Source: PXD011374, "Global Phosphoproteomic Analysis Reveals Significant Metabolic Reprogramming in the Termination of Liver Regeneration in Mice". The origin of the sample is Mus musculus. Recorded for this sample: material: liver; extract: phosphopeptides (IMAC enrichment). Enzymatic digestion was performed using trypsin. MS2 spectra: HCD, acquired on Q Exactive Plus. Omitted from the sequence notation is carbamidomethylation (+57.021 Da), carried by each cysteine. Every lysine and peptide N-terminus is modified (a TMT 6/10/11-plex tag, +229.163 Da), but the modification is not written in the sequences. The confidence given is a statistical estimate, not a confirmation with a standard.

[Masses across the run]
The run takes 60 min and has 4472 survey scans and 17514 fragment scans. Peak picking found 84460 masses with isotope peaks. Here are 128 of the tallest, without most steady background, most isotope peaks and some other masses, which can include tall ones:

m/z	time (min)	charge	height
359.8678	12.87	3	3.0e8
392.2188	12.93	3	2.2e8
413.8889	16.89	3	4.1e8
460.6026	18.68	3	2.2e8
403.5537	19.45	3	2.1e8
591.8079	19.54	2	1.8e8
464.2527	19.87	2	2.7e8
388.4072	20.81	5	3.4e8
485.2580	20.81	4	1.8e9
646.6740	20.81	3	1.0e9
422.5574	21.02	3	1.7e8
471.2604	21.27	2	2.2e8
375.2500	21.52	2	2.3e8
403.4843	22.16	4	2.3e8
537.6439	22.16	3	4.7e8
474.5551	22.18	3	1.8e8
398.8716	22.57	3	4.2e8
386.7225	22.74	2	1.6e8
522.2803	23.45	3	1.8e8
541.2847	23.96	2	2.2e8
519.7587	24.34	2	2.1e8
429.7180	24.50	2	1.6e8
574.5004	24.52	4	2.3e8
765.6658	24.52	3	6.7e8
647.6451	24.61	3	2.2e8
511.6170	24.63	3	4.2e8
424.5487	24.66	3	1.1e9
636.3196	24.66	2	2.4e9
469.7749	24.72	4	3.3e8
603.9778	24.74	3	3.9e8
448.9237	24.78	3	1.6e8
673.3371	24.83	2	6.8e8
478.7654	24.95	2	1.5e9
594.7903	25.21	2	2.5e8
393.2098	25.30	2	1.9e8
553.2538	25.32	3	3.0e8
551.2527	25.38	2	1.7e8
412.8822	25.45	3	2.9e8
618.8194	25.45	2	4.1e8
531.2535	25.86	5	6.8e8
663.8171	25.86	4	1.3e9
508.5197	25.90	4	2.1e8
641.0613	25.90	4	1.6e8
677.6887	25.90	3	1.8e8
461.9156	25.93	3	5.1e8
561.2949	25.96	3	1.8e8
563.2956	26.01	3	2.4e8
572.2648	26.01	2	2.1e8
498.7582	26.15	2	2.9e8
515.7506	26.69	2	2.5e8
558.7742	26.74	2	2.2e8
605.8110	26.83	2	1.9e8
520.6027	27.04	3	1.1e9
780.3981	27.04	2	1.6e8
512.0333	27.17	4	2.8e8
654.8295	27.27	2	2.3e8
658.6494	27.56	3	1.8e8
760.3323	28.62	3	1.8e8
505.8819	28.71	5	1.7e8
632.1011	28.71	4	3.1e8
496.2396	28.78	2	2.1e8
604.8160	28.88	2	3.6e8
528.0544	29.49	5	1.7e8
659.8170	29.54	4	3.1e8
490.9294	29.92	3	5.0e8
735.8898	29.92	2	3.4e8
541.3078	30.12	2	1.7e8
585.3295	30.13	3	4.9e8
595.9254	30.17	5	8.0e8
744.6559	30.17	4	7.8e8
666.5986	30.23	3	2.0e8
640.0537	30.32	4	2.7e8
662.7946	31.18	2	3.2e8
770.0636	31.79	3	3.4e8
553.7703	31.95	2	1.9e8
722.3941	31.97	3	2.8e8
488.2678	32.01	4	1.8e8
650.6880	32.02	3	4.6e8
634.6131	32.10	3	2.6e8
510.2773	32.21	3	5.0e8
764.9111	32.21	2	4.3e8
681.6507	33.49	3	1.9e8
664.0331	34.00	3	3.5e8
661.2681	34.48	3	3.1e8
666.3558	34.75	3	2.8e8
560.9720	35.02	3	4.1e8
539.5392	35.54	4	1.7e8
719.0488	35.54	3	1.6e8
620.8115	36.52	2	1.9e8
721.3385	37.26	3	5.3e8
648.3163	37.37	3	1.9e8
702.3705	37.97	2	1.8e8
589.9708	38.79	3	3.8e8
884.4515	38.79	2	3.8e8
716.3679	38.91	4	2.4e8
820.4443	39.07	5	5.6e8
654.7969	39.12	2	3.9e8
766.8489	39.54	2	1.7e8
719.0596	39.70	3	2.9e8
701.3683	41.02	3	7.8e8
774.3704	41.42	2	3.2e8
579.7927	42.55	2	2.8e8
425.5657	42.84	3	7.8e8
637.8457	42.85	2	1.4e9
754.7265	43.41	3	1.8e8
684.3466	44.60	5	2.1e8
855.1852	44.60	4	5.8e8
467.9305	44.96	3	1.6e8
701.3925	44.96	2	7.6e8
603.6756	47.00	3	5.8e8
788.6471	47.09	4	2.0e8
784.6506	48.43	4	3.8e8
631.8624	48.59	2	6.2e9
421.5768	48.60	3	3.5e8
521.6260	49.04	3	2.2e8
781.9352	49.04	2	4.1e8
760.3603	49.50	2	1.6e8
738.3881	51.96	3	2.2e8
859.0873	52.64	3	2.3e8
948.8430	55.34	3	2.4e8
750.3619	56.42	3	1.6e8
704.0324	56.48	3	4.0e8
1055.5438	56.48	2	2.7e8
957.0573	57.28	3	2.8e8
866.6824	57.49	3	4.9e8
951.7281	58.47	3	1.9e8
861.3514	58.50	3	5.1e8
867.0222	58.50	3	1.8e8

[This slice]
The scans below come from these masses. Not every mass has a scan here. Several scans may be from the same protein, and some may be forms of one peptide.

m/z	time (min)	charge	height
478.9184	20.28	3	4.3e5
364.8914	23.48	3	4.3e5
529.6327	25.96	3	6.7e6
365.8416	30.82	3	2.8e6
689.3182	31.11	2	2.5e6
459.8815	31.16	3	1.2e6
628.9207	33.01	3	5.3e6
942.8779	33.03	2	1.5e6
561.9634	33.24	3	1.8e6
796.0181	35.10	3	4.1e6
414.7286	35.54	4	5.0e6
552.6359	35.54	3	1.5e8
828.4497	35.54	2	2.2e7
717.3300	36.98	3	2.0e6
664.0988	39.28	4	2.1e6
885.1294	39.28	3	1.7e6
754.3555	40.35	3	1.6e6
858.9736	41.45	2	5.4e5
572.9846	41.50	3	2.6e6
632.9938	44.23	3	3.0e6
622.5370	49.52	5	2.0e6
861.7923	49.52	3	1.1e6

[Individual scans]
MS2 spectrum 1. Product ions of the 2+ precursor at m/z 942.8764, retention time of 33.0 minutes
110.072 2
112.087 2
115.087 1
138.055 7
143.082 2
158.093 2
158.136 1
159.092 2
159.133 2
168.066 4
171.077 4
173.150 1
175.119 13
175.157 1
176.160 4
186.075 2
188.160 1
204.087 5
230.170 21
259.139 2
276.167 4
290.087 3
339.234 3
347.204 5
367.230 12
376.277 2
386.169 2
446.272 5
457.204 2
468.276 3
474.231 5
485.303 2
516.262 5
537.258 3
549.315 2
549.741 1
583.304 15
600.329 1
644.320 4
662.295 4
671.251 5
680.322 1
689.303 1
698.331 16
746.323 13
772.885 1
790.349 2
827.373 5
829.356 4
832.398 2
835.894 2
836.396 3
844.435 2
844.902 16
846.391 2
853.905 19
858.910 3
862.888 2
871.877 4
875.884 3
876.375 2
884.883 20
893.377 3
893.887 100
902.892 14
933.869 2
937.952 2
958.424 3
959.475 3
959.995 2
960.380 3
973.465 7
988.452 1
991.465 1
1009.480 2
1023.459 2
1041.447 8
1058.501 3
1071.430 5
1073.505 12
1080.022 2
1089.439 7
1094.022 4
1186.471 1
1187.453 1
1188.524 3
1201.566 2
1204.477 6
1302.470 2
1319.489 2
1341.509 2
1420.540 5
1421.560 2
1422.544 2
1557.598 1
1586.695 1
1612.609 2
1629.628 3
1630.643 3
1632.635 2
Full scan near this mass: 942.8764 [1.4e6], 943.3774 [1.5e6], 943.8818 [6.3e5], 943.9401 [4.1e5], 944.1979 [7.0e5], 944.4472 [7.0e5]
Proposed peptides:
1. HTDDEMT(+79.97)GY(+79.97)VATR, probability 99%
Source protein: Mitogen-activated protein kinase 14 (Mapk14, P47811)
Fragment matches: 110.072 imm H | 112.087 imm R-NH3 | 158.093 y1-NH3 | 175.119 y1 | 230.170 intact tag | 259.139 y2-NH3 | 276.167 y2 | 339.234 a1 | 347.204 y3 | 367.230 b1 | 446.272 y4 | 468.276 b2 | 549.741 b8-H3PO4²⁺ | 583.304 b3 | 671.251 b9-H3PO4²⁺ | 680.322 b4-H2O | 689.303 y5 | 698.331 b4 | 746.323 y6 | 827.373 b5 | 829.356 y7-H3PO4 | 893.887 parent-H3PO4²⁺ | 933.869 parent-H2O²⁺ | 958.424 b6 | 1041.447 b7-H3PO4 | 1089.439 y9-H3PO4 | 1204.477 y10-H3PO4 | 1319.489 y11-H3PO4 | 1341.509 b9-H3PO4 | 1420.540 y12-H3PO4

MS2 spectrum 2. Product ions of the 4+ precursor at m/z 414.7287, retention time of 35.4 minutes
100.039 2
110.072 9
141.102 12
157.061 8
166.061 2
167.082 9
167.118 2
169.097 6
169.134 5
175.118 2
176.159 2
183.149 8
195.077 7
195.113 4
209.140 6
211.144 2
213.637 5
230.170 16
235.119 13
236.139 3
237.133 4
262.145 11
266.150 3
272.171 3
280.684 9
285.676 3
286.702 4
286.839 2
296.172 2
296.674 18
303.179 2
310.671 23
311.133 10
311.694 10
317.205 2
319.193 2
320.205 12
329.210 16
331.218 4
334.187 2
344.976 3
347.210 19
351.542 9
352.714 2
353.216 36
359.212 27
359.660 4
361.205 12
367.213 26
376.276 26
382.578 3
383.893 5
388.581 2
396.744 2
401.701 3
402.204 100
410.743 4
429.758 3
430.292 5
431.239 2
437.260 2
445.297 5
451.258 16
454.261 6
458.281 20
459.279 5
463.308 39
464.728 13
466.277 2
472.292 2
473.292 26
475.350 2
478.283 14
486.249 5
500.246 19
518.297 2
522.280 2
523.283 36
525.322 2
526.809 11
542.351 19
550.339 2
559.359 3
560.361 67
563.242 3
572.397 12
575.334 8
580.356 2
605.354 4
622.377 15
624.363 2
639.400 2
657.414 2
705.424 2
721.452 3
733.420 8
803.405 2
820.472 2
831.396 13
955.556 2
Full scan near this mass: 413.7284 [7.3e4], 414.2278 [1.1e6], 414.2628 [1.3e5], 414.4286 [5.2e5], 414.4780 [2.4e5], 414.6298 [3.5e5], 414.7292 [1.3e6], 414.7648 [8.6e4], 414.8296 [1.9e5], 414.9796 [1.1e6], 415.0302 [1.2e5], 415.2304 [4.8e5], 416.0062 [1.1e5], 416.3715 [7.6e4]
Proposed peptides:
1. SHS(+79.97)PLPAPPSK, probability 99%
Source protein: Serine/arginine-rich splicing factor 6 (Srsf6, Q3TWW8)
Fragment matches: 110.072 imm H | 141.102 int. PA-CO | 167.118 int. PP-CO | 169.097 int. PA | 183.149 int. PL-CO | 195.113 int. PP | 211.144 int. PL | 230.170 intact tag | 262.145 b3-H3PO4²⁺ | 266.150 int. PAP | 272.171 y3-NH3²⁺ | 280.684 y3²⁺ | 310.671 b4-H3PO4²⁺ | 311.133 b3²⁺ | 317.205 b1 | 320.205 y4-H2O²⁺ | 329.210 y4²⁺ | 359.660 b4²⁺ | 367.213 b5-H3PO4²⁺ | 376.276 y1 | 445.297 y2-H2O | 451.258 b7-H3PO4²⁺ | 454.261 b2 | 463.308 y2 | 464.728 b6²⁺ | 500.246 b7²⁺ | 523.283 b3-H3PO4 | 542.351 y3-H2O | 560.361 y3 | 639.400 y4-H2O | 657.414 y4 | 733.420 b5-H3PO4 | 803.405 a5 | 831.396 b5

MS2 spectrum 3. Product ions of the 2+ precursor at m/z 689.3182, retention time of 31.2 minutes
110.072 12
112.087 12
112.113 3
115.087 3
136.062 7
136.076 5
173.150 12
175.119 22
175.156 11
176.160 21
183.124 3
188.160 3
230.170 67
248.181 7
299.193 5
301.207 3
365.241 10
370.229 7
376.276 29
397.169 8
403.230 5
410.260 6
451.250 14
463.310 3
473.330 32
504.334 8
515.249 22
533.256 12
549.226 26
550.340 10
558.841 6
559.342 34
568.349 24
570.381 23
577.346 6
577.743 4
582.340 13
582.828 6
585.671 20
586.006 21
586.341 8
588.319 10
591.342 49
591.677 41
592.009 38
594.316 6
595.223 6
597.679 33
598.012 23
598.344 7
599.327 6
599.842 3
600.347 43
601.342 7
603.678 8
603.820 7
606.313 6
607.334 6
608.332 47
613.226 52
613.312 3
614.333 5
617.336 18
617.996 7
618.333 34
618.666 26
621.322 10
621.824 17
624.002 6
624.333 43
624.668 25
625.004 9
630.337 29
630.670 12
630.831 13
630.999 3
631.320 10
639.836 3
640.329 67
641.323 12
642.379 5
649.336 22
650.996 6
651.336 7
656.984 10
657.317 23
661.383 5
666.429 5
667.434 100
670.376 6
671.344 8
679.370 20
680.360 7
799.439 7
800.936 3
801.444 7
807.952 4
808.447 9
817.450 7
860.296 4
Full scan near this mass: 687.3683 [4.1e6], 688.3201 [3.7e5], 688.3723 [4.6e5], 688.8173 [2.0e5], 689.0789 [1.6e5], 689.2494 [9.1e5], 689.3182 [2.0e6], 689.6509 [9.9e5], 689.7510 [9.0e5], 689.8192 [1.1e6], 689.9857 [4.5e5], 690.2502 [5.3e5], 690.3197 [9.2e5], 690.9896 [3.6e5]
Proposed peptides:
1. S(+79.97)M(+15.99)S(+79.97)PPPK, probability 99%
Source protein: Serine/arginine-rich splicing factor 6 (Srsf6, Q3TWW8)
Fragment matches: 230.170 intact tag | 376.276 y1 | 397.169 b1 | 473.330 y2 | 570.381 y3 | 613.226 b3-H3PO4 | 640.329 parent-H3PO4²⁺ | 657.317 parent-CH4SO²⁺ | 667.434 y4

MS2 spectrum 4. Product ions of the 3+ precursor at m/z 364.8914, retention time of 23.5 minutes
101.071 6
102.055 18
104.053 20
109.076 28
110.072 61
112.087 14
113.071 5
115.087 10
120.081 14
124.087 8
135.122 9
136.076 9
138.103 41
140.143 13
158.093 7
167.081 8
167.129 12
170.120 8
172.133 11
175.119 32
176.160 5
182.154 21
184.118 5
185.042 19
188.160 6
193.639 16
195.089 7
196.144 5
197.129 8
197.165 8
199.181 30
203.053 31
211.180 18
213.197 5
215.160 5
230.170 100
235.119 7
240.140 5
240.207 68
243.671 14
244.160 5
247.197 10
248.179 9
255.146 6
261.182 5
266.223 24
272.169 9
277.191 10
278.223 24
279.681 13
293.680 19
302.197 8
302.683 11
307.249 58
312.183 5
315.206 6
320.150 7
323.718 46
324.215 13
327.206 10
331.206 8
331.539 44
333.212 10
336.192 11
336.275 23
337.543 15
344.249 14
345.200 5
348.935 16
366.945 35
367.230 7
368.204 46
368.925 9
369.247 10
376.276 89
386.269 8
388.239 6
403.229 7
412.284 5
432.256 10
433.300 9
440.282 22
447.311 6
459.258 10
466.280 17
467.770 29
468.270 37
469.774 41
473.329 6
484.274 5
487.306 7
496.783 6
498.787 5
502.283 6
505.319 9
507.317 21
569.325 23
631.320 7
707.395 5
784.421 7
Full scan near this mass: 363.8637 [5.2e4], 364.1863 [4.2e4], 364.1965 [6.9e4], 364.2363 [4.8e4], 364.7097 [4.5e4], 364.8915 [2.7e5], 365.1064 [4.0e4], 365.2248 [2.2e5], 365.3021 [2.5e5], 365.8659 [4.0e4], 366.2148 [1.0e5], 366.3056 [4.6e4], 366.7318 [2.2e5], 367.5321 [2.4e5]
Proposed peptides: unknown

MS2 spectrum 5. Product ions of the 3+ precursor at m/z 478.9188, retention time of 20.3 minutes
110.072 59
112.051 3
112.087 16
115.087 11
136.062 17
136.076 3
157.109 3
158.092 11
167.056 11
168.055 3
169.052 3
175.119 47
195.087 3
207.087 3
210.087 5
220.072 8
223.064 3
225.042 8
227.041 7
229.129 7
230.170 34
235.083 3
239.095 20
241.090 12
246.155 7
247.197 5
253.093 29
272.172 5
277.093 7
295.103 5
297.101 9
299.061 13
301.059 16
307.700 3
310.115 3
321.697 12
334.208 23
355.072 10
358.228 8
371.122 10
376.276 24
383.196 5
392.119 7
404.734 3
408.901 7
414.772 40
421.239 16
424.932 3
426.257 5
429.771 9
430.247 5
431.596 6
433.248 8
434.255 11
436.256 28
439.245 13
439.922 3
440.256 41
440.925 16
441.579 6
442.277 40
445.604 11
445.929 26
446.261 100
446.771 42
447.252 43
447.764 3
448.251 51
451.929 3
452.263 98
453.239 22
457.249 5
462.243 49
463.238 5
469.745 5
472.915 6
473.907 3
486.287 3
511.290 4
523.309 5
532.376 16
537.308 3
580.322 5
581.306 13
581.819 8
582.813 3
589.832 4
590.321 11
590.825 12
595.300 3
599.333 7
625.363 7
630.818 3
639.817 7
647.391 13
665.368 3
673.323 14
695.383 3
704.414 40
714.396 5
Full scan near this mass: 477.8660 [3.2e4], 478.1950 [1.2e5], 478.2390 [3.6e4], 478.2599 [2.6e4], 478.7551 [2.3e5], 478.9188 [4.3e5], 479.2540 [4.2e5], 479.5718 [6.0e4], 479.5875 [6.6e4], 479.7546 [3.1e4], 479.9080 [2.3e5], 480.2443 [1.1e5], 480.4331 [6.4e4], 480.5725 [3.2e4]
Proposed peptides:
1. QQRPSS(+79.97)PVAR, probability 90%
2. QQRPS(+79.97)SPVAR, probability 10%
Source protein: E3 ubiquitin-protein ligase RNF6 (Rnf6, Q9DBU5)
Fragment matches (best match): 112.087 imm R-NH3 | 157.109 y1-H2O | 158.092 y1-NH3 | 175.119 y1 | 229.129 y2-NH3 | 230.170 intact tag | 246.155 y2 | 321.697 b3²⁺ | 358.228 b1 | 404.734 b5-H2O²⁺ | 442.277 y4 | 446.261 parent-H3PO4³⁺ | 448.251 b6-H3PO4²⁺ | 472.915 parent-H2O³⁺ | 486.287 b2 | 595.300 b8²⁺ | 625.363 b3-NH3 | 630.818 b9²⁺ | 695.383 y7-H3PO4

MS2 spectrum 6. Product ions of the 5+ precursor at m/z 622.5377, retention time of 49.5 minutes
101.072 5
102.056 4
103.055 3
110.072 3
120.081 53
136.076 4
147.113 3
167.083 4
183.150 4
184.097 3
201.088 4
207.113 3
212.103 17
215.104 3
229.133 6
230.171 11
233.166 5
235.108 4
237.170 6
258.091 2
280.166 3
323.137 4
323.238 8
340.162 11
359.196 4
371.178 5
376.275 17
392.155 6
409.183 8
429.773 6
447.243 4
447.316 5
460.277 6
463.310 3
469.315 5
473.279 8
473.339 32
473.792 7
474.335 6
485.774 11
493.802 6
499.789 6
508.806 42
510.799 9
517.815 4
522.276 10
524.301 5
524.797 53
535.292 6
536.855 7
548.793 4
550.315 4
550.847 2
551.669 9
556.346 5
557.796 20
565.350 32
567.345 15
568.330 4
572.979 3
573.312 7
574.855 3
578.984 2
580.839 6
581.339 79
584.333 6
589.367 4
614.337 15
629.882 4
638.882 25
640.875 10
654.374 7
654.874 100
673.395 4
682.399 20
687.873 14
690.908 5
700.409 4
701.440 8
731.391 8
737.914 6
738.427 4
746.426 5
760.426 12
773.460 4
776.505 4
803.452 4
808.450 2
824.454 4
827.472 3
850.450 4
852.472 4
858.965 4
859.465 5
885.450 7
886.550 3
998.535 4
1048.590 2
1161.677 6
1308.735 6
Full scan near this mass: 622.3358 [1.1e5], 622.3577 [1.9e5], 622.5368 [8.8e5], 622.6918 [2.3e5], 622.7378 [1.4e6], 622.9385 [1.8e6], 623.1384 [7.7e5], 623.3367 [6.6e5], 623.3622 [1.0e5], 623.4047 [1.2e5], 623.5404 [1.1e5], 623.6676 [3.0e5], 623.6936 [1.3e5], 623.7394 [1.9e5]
Proposed peptides:
1. KATCELFPNQSFLASGSS(+79.97)IRK, probability 35%
2. KATCELFPNQSFLAS(+79.97)GSSIRK, probability 30%
3. KATCELFPNQSFLASGS(+79.97)SIRK, probability 30%
Source protein: Septin-10 (Septin10, Q8C650)
Fragment matches (best match): 101.072 imm Q | 102.056 imm E | 120.081 imm F | 207.113 int. SF-CO | 212.103 int. PN | 230.171 intact tag | 235.108 int. SF | 323.238 y3²⁺ | 340.162 int. PNQ | 376.275 y1 | 429.773 y6-H3PO4²⁺ | 460.277 b4²⁺ | 508.806 y8-H3PO4²⁺ | 522.276 y7²⁺ | 524.797 b5²⁺ | 548.793 y8-H2O²⁺ | 557.796 y8²⁺ | 565.350 y9-H3PO4²⁺ | 581.339 b6²⁺ | 614.337 y9²⁺ | 638.882 y10-H3PO4²⁺ | 654.874 b7²⁺ | 682.399 y11-H3PO4²⁺ | 687.873 y10²⁺ | 731.391 y11²⁺ | 746.426 y12-H3PO4²⁺ | 760.426 b9²⁺ | 803.452 y13-H3PO4²⁺ | 824.454 b10²⁺ | 858.965 b11-H2O²⁺ | 859.465 b11-NH3²⁺ | 1048.590 b5 | 1161.677 b6 | 1308.735 b7

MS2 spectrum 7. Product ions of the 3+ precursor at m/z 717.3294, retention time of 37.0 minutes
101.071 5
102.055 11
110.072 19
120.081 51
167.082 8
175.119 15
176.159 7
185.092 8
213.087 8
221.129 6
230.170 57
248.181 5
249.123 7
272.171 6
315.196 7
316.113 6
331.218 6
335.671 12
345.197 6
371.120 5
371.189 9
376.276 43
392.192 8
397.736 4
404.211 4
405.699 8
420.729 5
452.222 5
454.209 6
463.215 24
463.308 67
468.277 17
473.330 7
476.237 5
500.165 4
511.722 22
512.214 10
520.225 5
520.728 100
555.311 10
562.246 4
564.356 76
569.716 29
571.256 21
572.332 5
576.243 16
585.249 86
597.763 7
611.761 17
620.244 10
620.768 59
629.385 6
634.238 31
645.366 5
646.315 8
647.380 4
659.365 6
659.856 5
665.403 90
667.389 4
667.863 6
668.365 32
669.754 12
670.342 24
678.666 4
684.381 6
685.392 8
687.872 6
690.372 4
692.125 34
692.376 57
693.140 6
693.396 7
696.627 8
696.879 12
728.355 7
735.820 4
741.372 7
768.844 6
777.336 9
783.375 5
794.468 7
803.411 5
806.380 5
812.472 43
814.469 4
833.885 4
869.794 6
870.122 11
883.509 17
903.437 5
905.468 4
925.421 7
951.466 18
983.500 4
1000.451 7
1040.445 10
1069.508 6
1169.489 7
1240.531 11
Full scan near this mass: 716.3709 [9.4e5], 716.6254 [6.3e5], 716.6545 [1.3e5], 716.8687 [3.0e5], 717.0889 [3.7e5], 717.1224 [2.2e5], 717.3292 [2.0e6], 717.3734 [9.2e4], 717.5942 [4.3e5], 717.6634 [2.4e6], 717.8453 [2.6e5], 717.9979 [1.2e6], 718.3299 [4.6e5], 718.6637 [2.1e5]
Proposed peptides:
1. THSDAS(+79.97)DDEAFTTSK, probability 99%
Source protein: Rho GTPase-activating protein 5 (Arhgap5, P97393)
Fragment matches: 102.055 imm E | 110.072 imm H | 120.081 imm F | 221.129 int. FT-CO | 230.170 intact tag | 249.123 int. FT | 316.113 int. DEA | 331.218 b1 | 335.671 b4²⁺ | 371.189 b5²⁺ | 376.276 y1 | 397.736 y5-H2O²⁺ | 405.699 b6-H3PO4²⁺ | 463.215 b7-H3PO4²⁺ | 463.308 y2 | 468.277 b2 | 520.728 b8-H3PO4²⁺ | 555.311 b3 | 564.356 y3 | 569.716 b8²⁺ | 585.249 b9-H3PO4²⁺ | 620.768 b10-H3PO4²⁺ | 634.238 b9²⁺ | 665.403 y4 | 669.754 b10²⁺ | 670.342 b4 | 741.372 b5 | 794.468 y5-H2O | 812.472 y5 | 883.509 y6 | 925.421 b7-H3PO4 | 1040.445 b8-H3PO4 | 1169.489 b9-H3PO4 | 1240.531 b10-H3PO4

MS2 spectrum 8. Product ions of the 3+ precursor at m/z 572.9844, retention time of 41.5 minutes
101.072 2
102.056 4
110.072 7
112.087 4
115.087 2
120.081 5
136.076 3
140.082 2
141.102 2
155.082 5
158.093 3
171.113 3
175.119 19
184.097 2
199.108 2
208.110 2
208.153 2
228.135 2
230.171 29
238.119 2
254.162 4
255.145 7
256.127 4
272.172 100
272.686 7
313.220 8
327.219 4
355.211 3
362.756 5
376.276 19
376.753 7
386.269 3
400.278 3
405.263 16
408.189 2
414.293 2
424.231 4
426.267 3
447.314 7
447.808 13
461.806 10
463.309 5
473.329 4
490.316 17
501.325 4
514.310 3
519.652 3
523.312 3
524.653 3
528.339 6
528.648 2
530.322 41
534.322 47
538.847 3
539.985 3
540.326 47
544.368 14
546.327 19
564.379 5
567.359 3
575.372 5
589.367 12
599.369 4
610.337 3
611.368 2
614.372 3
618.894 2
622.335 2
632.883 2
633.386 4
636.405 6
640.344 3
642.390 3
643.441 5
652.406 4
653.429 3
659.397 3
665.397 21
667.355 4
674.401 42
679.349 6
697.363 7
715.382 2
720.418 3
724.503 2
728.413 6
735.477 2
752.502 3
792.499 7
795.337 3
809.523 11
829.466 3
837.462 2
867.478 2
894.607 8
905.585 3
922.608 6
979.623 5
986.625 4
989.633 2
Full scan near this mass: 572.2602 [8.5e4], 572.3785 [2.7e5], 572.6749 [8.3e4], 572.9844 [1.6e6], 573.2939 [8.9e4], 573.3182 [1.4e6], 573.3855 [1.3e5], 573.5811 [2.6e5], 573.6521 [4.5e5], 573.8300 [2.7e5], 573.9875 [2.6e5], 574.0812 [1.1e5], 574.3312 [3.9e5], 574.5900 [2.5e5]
Proposed peptides:
1. RGPLVGIGPTST(+79.97)PR, probability 99%
Source protein: Nuclear pore complex protein Nup133 (Nup133, Q8R0G9)
Fragment matches: 112.087 imm R-NH3 | 155.082 int. GP | 158.093 y1-NH3 | 171.113 int. GI | 175.119 y1 | 199.108 int. PT | 228.135 int. GIG | 230.171 intact tag | 238.119 int. GPT-H2O | 254.162 y2-H2O | 255.145 y2-NH3 | 256.127 int. GPT | 272.172 y2 | 327.219 b4²⁺ | 355.211 y3-H3PO4 | 376.753 b5²⁺ | 386.269 b1 | 405.263 b6²⁺ | 426.267 b2-NH3 | 461.806 b7²⁺ | 490.316 b8²⁺ | 538.847 b9²⁺ | 540.326 parent-H3PO4³⁺ | 589.367 b10²⁺ | 632.883 b11²⁺ | 636.405 b4-NH3 | 640.344 y6-H3PO4 | 653.429 b4 | 674.401 b12-H3PO4²⁺ | 697.363 y7-H3PO4 | 724.503 a5 | 735.477 b5-NH3 | 752.502 b5 | 792.499 b6-NH3 | 795.337 y7 | 809.523 b6 | 867.478 y9-H3PO4 | 894.607 a7 | 905.585 b7-NH3 | 922.608 b7 | 979.623 b8

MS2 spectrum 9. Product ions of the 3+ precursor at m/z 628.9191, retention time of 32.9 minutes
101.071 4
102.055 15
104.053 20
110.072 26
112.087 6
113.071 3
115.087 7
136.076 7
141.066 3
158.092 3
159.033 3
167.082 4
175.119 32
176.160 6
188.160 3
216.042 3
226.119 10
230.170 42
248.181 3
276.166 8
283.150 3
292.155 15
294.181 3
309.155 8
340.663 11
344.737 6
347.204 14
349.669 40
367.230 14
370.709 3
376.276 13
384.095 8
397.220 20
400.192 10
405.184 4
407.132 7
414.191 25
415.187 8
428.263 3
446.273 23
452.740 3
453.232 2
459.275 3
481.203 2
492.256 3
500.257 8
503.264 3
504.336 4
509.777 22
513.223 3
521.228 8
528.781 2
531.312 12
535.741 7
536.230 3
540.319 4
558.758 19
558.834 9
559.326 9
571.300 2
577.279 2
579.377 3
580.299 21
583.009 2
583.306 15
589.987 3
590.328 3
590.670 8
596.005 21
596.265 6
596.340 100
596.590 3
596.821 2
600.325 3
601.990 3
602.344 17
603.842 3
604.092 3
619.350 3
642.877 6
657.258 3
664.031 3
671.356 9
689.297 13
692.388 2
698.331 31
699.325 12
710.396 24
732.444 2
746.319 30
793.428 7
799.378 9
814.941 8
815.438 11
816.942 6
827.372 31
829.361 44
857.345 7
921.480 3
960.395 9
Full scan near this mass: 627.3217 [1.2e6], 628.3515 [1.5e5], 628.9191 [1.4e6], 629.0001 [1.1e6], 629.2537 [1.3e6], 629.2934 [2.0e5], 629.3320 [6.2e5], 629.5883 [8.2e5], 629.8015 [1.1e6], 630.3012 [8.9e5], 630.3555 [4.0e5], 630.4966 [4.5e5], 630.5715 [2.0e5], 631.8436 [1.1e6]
Same neutral mass as scan 1, at another charge and at about the same time. Recurring here: that scan's b4, b5, y1, y2, y3, y4, y5 and y6.
Proposed peptides:
1. HTDDEMT(+79.97)GY(+79.97)VATR, probability 99%
Source protein: Mitogen-activated protein kinase 14 (Mapk14, P47811)
Fragment matches: 102.055 imm E | 104.053 imm M | 110.072 imm H | 112.087 imm R-NH3 | 136.076 imm Y | 158.092 y1-NH3 | 175.119 y1 | 216.042 imm Y(ph) | 230.170 intact tag | 276.166 y2 | 283.150 b3-H2O²⁺ | 292.155 b3²⁺ | 340.663 b4-H2O²⁺ | 347.204 y3 | 349.669 b4²⁺ | 367.230 b1 | 405.184 b5-H2O²⁺ | 414.191 b5²⁺ | 415.187 y7-H3PO4²⁺ | 428.263 y4-H2O | 446.273 y4 | 521.228 b7-H3PO4²⁺ | 583.306 b3 | 596.265 parent-H3PO4³⁺ | 689.297 y5 | 698.331 b4 | 746.319 y6 | 799.378 a5 | 827.372 b5 | 829.361 y7-H3PO4 | 960.395 y8-H3PO4

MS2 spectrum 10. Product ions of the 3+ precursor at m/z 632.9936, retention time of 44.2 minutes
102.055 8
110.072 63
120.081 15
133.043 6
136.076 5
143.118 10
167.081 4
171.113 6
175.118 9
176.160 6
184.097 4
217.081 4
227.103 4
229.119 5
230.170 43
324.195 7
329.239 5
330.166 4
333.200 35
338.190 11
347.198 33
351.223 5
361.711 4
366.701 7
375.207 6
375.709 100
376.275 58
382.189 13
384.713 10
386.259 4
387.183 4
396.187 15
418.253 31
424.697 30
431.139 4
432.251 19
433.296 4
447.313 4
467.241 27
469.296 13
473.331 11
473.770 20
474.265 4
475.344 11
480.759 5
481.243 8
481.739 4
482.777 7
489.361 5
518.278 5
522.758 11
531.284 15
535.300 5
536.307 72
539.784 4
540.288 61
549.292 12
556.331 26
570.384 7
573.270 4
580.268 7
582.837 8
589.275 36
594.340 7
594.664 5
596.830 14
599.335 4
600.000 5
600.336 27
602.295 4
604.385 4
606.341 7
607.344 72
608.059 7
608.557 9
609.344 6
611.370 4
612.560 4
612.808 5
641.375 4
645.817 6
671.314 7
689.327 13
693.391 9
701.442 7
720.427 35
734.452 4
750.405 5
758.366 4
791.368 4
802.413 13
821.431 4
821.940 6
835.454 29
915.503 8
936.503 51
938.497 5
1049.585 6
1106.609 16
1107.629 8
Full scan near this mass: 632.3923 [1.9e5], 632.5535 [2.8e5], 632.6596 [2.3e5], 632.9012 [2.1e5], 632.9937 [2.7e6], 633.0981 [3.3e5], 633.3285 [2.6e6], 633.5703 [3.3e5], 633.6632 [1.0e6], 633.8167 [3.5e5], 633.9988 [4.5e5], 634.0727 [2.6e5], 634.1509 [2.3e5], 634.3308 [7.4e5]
Proposed peptides:
1. VGT(+79.97)SHGITDLACK, probability 80%
2. VGTS(+79.97)HGITDLACK, probability 20%
Source protein: Methyltransferase like 27 (Mettl27, Q8BGM4)
Fragment matches (best match): 110.072 imm H | 133.043 imm C(cam) | 143.118 int. GI-CO | 171.113 int. GI | 217.081 int. TD | 229.119 int. DL | 230.170 intact tag | 329.239 b1 | 330.166 int. ITD | 347.198 b5-H3PO4²⁺ | 375.709 b6-H3PO4²⁺ | 376.275 y1 | 386.259 b2 | 387.183 b5-H2O²⁺ | 396.187 b5²⁺ | 424.697 b6²⁺ | 432.251 b7-H3PO4²⁺ | 469.296 b3-H3PO4 | 481.243 b7²⁺ | 482.777 b8-H3PO4²⁺ | 522.758 b8-H2O²⁺ | 536.307 y2 | 540.288 b9-H3PO4²⁺ | 556.331 b4-H3PO4 | 580.268 b9-H2O²⁺ | 589.275 b9²⁺ | 596.830 b10-H3PO4²⁺ | 600.336 parent-H3PO4³⁺ | 607.344 y3 | 645.817 b10²⁺ | 693.391 b5-H3PO4 | 720.427 y4 | 750.405 b6-H3PO4 | 791.368 b5 | 835.454 y5 | 936.503 y6 | 1049.585 y7 | 1106.609 y8

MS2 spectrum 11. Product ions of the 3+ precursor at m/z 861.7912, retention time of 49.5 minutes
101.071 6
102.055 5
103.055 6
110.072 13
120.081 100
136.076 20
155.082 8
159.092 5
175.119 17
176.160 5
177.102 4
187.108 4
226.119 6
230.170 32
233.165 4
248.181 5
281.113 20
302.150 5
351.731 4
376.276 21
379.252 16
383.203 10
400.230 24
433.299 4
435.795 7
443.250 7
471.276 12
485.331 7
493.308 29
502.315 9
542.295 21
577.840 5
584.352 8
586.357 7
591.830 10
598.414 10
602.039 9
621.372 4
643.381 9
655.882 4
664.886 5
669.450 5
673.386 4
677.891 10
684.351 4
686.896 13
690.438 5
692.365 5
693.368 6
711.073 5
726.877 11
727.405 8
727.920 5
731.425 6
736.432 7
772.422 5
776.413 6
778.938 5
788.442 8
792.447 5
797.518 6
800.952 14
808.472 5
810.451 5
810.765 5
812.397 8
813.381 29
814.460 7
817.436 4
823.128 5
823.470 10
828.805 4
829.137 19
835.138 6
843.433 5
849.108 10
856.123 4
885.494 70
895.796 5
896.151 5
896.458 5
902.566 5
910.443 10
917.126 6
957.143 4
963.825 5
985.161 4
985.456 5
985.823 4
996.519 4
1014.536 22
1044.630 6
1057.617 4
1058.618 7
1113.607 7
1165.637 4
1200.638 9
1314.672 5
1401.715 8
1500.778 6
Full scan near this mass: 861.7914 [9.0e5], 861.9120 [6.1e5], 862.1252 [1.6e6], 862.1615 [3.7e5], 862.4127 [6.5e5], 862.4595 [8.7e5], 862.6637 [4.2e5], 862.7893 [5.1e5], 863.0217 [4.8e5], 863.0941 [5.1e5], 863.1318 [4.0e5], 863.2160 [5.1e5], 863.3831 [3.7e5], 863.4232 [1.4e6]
Proposed peptides:
1. KTS(+79.97)LDVSNSVEPGFLAPGAR, probability 80%
2. KT(+79.97)SLDVSNSVEPGFLAPGAR, probability 15%
Source protein: Neuron navigator 1 (Nav1, Q8CH77)
Fragment matches (best match): 102.055 imm E | 120.081 imm F | 155.082 int. PG | 175.119 y1 | 187.108 int. VS | 226.119 int. APG | 230.170 intact tag | 302.150 int. PGF | 379.252 b3-H3PO4²⁺ | 383.203 y4-NH3 | 400.230 y4 | 435.795 b4-H3PO4²⁺ | 443.250 y9²⁺ | 493.308 b5-H3PO4²⁺ | 542.295 b5²⁺ | 584.352 y6 | 586.357 b7-H3PO4²⁺ | 591.830 b6²⁺ | 643.381 b8-H3PO4²⁺ | 686.896 b9-H3PO4²⁺ | 692.365 b8²⁺ | 726.877 b9-H2O²⁺ | 731.425 y7 | 736.432 b10-H3PO4²⁺ | 776.413 b10-H2O²⁺ | 788.442 y8 | 800.952 b11-H3PO4²⁺ | 829.137 parent-H3PO4³⁺ | 856.123 parent-NH3³⁺ | 885.494 y9 | 996.519 y10-H2O | 1014.536 y10 | 1113.607 y11 | 1165.637 b6-NH3 | 1200.638 y12 | 1314.672 y13 | 1401.715 y14 | 1500.778 y15

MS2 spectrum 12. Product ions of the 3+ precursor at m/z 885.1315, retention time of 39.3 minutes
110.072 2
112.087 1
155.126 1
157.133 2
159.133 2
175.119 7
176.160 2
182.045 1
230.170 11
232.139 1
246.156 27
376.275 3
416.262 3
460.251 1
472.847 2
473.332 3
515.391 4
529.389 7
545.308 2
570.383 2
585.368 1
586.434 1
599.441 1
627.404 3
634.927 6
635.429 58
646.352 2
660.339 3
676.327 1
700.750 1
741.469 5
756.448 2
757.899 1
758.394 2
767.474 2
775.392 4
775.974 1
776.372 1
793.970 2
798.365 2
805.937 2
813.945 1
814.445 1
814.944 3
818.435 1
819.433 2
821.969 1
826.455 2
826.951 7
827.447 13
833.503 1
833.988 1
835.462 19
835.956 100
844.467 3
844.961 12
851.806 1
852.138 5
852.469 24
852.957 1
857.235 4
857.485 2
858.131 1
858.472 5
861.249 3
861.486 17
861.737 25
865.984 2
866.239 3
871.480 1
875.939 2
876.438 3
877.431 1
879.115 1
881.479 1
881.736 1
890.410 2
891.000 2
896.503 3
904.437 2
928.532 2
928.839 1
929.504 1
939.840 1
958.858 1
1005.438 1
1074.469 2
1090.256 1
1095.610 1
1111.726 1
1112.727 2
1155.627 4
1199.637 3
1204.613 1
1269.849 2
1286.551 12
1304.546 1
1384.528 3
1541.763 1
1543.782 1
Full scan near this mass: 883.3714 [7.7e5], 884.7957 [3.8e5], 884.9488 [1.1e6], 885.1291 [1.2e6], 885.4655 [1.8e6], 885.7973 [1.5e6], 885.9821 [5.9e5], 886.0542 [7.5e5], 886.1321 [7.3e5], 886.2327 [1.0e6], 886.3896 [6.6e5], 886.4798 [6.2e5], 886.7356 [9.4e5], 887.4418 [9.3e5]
Proposed peptides:
1. KKIPDPDS(+79.97)DDVSEVDAR, probability 99%
Source protein: SWI/SNF-related matrix-associated actin-dependent regulator of chromatin subfamily A member 4 (Smarca4, Q3TKT4)
Fragment matches: 112.087 imm R-NH3 | 175.119 y1 | 230.170 intact tag | 246.156 y2 | 460.251 y4 | 472.847 b2²⁺ | 529.389 b3²⁺ | 635.429 b5²⁺ | 676.327 y6 | 741.469 b7²⁺ | 775.392 y7 | 775.974 b8-H3PO4²⁺ | 852.469 parent-H3PO4³⁺ | 891.000 b10-H3PO4²⁺ | 1074.469 y10-H3PO4 | 1155.627 b15-H3PO4²⁺ | 1204.613 b15²⁺ | 1269.849 b5 | 1286.551 y12-H3PO4 | 1384.528 y12

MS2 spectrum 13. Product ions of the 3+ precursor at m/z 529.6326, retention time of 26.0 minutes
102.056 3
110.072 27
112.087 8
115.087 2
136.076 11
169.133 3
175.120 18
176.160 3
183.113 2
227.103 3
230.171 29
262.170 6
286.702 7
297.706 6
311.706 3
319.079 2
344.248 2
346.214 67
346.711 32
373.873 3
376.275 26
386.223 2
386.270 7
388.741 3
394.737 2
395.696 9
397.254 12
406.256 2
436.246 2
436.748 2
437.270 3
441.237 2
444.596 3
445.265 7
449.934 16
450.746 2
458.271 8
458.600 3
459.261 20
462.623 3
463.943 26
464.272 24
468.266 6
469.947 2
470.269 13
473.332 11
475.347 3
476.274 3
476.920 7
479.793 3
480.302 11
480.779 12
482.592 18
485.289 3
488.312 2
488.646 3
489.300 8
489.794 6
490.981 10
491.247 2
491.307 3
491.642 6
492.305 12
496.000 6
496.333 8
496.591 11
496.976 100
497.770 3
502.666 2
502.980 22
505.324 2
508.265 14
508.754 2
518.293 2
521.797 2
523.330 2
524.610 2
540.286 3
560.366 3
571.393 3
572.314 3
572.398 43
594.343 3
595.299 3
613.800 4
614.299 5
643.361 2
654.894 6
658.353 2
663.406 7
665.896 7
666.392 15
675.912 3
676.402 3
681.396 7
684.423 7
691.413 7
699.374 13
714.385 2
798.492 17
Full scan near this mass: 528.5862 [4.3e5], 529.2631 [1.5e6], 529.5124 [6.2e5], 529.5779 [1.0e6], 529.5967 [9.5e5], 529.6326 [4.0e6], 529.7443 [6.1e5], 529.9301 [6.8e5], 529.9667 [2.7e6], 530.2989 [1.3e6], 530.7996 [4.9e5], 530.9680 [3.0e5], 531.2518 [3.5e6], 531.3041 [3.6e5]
Proposed peptides:
1. RHVS(+79.97)PEPVK, probability 99%
Source protein: Proliferation marker protein Ki-67 (Mki67, E9PVX6)
Fragment matches: 102.056 imm E | 110.072 imm H | 112.087 imm R-NH3 | 230.171 intact tag | 262.170 b2²⁺ | 286.702 y3²⁺ | 311.706 b3²⁺ | 346.214 b4-H3PO4²⁺ | 376.275 y1 | 386.270 b1 | 394.737 b5-H3PO4²⁺ | 459.261 b6-H3PO4²⁺ | 475.347 y2 | 496.976 parent-H3PO4³⁺ | 505.324 b2-H2O | 523.330 b2 | 572.398 y3 | 691.413 b4-H3PO4 | 798.492 y5

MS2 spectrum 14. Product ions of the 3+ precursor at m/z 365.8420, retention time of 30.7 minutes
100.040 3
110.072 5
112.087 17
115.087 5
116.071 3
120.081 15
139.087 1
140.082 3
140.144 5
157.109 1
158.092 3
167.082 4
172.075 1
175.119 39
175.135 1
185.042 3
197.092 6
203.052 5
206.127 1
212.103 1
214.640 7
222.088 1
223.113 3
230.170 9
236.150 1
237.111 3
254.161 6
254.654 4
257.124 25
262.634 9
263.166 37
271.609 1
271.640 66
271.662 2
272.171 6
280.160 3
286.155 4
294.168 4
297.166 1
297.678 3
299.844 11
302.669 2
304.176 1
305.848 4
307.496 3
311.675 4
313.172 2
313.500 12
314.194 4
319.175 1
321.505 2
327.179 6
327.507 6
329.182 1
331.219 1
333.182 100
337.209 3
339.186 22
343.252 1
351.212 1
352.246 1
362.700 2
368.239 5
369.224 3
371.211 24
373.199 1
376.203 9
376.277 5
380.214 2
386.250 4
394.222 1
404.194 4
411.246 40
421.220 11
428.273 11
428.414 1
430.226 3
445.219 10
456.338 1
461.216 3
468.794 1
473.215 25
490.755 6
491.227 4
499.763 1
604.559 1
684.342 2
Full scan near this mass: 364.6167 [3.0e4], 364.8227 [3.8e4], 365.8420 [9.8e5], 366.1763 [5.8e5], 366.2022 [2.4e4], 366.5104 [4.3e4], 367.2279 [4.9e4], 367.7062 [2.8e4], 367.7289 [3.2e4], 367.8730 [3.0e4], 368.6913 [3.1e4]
Proposed peptides: no peptide assigned

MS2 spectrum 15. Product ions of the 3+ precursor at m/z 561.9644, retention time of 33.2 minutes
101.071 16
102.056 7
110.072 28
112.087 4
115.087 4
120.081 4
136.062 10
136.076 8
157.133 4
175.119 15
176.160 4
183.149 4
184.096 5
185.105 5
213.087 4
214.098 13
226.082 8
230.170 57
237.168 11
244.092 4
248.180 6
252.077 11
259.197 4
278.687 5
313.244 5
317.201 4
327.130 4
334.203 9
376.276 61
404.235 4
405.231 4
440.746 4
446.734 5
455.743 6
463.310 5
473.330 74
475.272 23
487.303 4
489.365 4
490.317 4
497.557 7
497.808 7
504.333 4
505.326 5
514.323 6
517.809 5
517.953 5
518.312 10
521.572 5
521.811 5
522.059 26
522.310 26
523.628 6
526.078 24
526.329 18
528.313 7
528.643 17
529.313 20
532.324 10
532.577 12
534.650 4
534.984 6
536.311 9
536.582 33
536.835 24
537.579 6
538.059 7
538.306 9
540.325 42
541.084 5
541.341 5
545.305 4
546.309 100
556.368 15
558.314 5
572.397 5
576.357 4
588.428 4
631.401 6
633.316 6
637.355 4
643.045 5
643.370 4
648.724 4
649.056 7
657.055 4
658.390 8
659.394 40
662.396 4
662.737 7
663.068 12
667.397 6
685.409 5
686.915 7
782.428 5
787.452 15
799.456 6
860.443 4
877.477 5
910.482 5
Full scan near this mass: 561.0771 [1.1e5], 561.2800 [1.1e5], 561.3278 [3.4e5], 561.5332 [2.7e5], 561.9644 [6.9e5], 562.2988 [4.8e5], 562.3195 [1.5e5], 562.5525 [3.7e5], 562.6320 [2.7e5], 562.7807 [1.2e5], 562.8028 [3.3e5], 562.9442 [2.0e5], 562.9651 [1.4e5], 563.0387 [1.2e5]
Proposed peptides:
1. SSAAIQNET(+79.97)PK, probability 99%
Source protein: Protein FAM76B (Fam76b, Q80XP8)
Fragment matches: 101.071 imm Q | 102.056 imm E | 230.170 intact tag | 237.168 y2²⁺ | 278.687 y3-H3PO4²⁺ | 317.201 b1 | 376.276 y1 | 404.235 b2 | 473.330 y2 | 475.272 b3 | 518.312 a4 | 546.309 b4 | 556.368 y3-H3PO4 | 631.401 a5 | 659.394 b5 | 685.409 y4-H3PO4 | 787.452 b6 | 799.456 y5-H3PO4

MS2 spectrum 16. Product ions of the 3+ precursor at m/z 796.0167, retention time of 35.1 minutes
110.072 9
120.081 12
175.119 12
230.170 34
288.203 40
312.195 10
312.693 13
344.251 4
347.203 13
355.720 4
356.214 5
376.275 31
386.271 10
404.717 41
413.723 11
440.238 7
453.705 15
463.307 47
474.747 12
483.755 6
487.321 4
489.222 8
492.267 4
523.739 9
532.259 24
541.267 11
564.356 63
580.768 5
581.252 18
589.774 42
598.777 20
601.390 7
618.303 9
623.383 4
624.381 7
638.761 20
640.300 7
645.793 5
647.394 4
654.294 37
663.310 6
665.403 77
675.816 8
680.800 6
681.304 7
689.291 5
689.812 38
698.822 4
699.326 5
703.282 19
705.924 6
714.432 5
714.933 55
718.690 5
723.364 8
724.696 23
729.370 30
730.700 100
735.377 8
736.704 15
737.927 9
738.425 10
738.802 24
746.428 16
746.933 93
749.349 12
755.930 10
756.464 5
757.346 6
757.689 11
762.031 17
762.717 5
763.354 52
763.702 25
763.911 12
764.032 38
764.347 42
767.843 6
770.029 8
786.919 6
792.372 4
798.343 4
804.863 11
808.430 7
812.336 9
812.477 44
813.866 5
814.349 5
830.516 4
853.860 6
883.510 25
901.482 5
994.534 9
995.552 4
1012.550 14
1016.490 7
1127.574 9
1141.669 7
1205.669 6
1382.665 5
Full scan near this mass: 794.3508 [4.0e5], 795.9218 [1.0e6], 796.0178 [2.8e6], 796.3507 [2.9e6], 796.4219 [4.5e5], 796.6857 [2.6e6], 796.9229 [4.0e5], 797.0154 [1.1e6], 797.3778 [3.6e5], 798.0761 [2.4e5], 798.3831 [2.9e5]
Relative to scan 7, this peptide measures about 236.06 Da heavier. The peaks in common include scan 7's y1, y2, y3, y4, y5 and y6. Moved by the same mass, divided by the ion's charge: scan 7's b4²⁺ to 453.705 (b5²⁺ here), b5²⁺ to 489.222 (b6²⁺ here).
Proposed peptides:
1. RTHS(+79.97)DAS(+79.97)DDEAFTTSK, probability 99%
Source protein: Rho GTPase-activating protein 5 (Arhgap5, P97393)
Fragment matches: 110.072 imm H | 120.081 imm F | 230.170 intact tag | 312.693 b3²⁺ | 347.203 b4-H3PO4²⁺ | 376.275 y1 | 386.271 b1 | 404.717 b5-H3PO4²⁺ | 440.238 b6-H3PO4²⁺ | 453.705 b5²⁺ | 463.307 y2 | 487.321 b2 | 489.222 b6²⁺ | 523.739 b7-H3PO4²⁺ | 564.356 y3 | 581.252 b8-H3PO4²⁺ | 624.381 b3 | 638.761 b9-H3PO4²⁺ | 647.394 y4-H2O | 665.403 y4 | 703.282 b10-H3PO4²⁺ | 738.802 b11-H3PO4²⁺ | 749.349 y12-H3PO4²⁺ | 763.354 parent-H3PO4³⁺ | 798.343 y12²⁺ | 808.430 b5-H3PO4 | 812.336 b12-H3PO4²⁺ | 812.477 y5 | 883.510 y6 | 994.534 y7-H2O | 1012.550 y7 | 1127.574 y8 | 1382.665 y11-H3PO4

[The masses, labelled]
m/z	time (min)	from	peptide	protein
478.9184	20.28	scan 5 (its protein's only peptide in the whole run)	QQRPSS(+79.97)PVAR (site uncertain)	Rnf6 (rests on one peptide)
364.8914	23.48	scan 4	unassigned	-
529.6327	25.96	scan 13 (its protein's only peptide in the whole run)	RHVS(+79.97)PEPVK	Mki67 (rests on one peptide)
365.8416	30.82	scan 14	unassigned	-
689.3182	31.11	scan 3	S(+79.97)M(+15.99)S(+79.97)PPPK	Srsf6
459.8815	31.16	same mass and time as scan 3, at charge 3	S(+79.97)M(+15.99)S(+79.97)PPPK	Srsf6
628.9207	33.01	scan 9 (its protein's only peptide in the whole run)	HTDDEMT(+79.97)GY(+79.97)VATR	Mapk14 (rests on one peptide)
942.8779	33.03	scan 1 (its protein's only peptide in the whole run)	HTDDEMT(+79.97)GY(+79.97)VATR	Mapk14 (rests on one peptide)
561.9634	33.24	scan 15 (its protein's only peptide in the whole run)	SSAAIQNET(+79.97)PK	Fam76b (rests on one peptide)
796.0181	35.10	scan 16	RTHS(+79.97)DAS(+79.97)DDEAFTTSK	Arhgap5
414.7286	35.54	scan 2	SHS(+79.97)PLPAPPSK	Srsf6
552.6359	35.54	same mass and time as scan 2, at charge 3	SHS(+79.97)PLPAPPSK	Srsf6
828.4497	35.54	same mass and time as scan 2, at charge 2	SHS(+79.97)PLPAPPSK	Srsf6
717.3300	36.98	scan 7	THSDAS(+79.97)DDEAFTTSK	Arhgap5
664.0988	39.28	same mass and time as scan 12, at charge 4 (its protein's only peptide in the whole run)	KKIPDPDS(+79.97)DDVSEVDAR	Smarca4 (rests on one peptide)
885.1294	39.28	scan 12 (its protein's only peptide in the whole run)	KKIPDPDS(+79.97)DDVSEVDAR	Smarca4 (rests on one peptide)
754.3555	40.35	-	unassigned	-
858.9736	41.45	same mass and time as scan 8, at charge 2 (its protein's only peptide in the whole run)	RGPLVGIGPTST(+79.97)PR	Nup133 (rests on one peptide)
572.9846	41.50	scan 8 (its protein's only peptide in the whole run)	RGPLVGIGPTST(+79.97)PR	Nup133 (rests on one peptide)
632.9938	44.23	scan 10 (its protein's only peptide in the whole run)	VGT(+79.97)SHGITDLACK (site uncertain)	Mettl27 (rests on one peptide)
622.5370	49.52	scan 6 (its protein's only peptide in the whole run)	KATCELFPNQSFLASGSS(+79.97)IRK (site uncertain)	Septin10 (rests on one peptide)
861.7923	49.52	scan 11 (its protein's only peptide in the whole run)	KTS(+79.97)LDVSNSVEPGFLAPGAR (site uncertain)	Nav1 (rests on one peptide)

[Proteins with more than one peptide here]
- Scans 2 and 3: 2 peptides of Serine/arginine-rich splicing factor 6 (Srsf6, Q3TWW8). These scans cover residues 301-311 and 314-320 of its 339 residues.
- Scans 7 and 16: 2 peptides of Rho GTPase-activating protein 5 (Arhgap5, P97393). These scans cover residues 1171-1186 of its 1503 residues.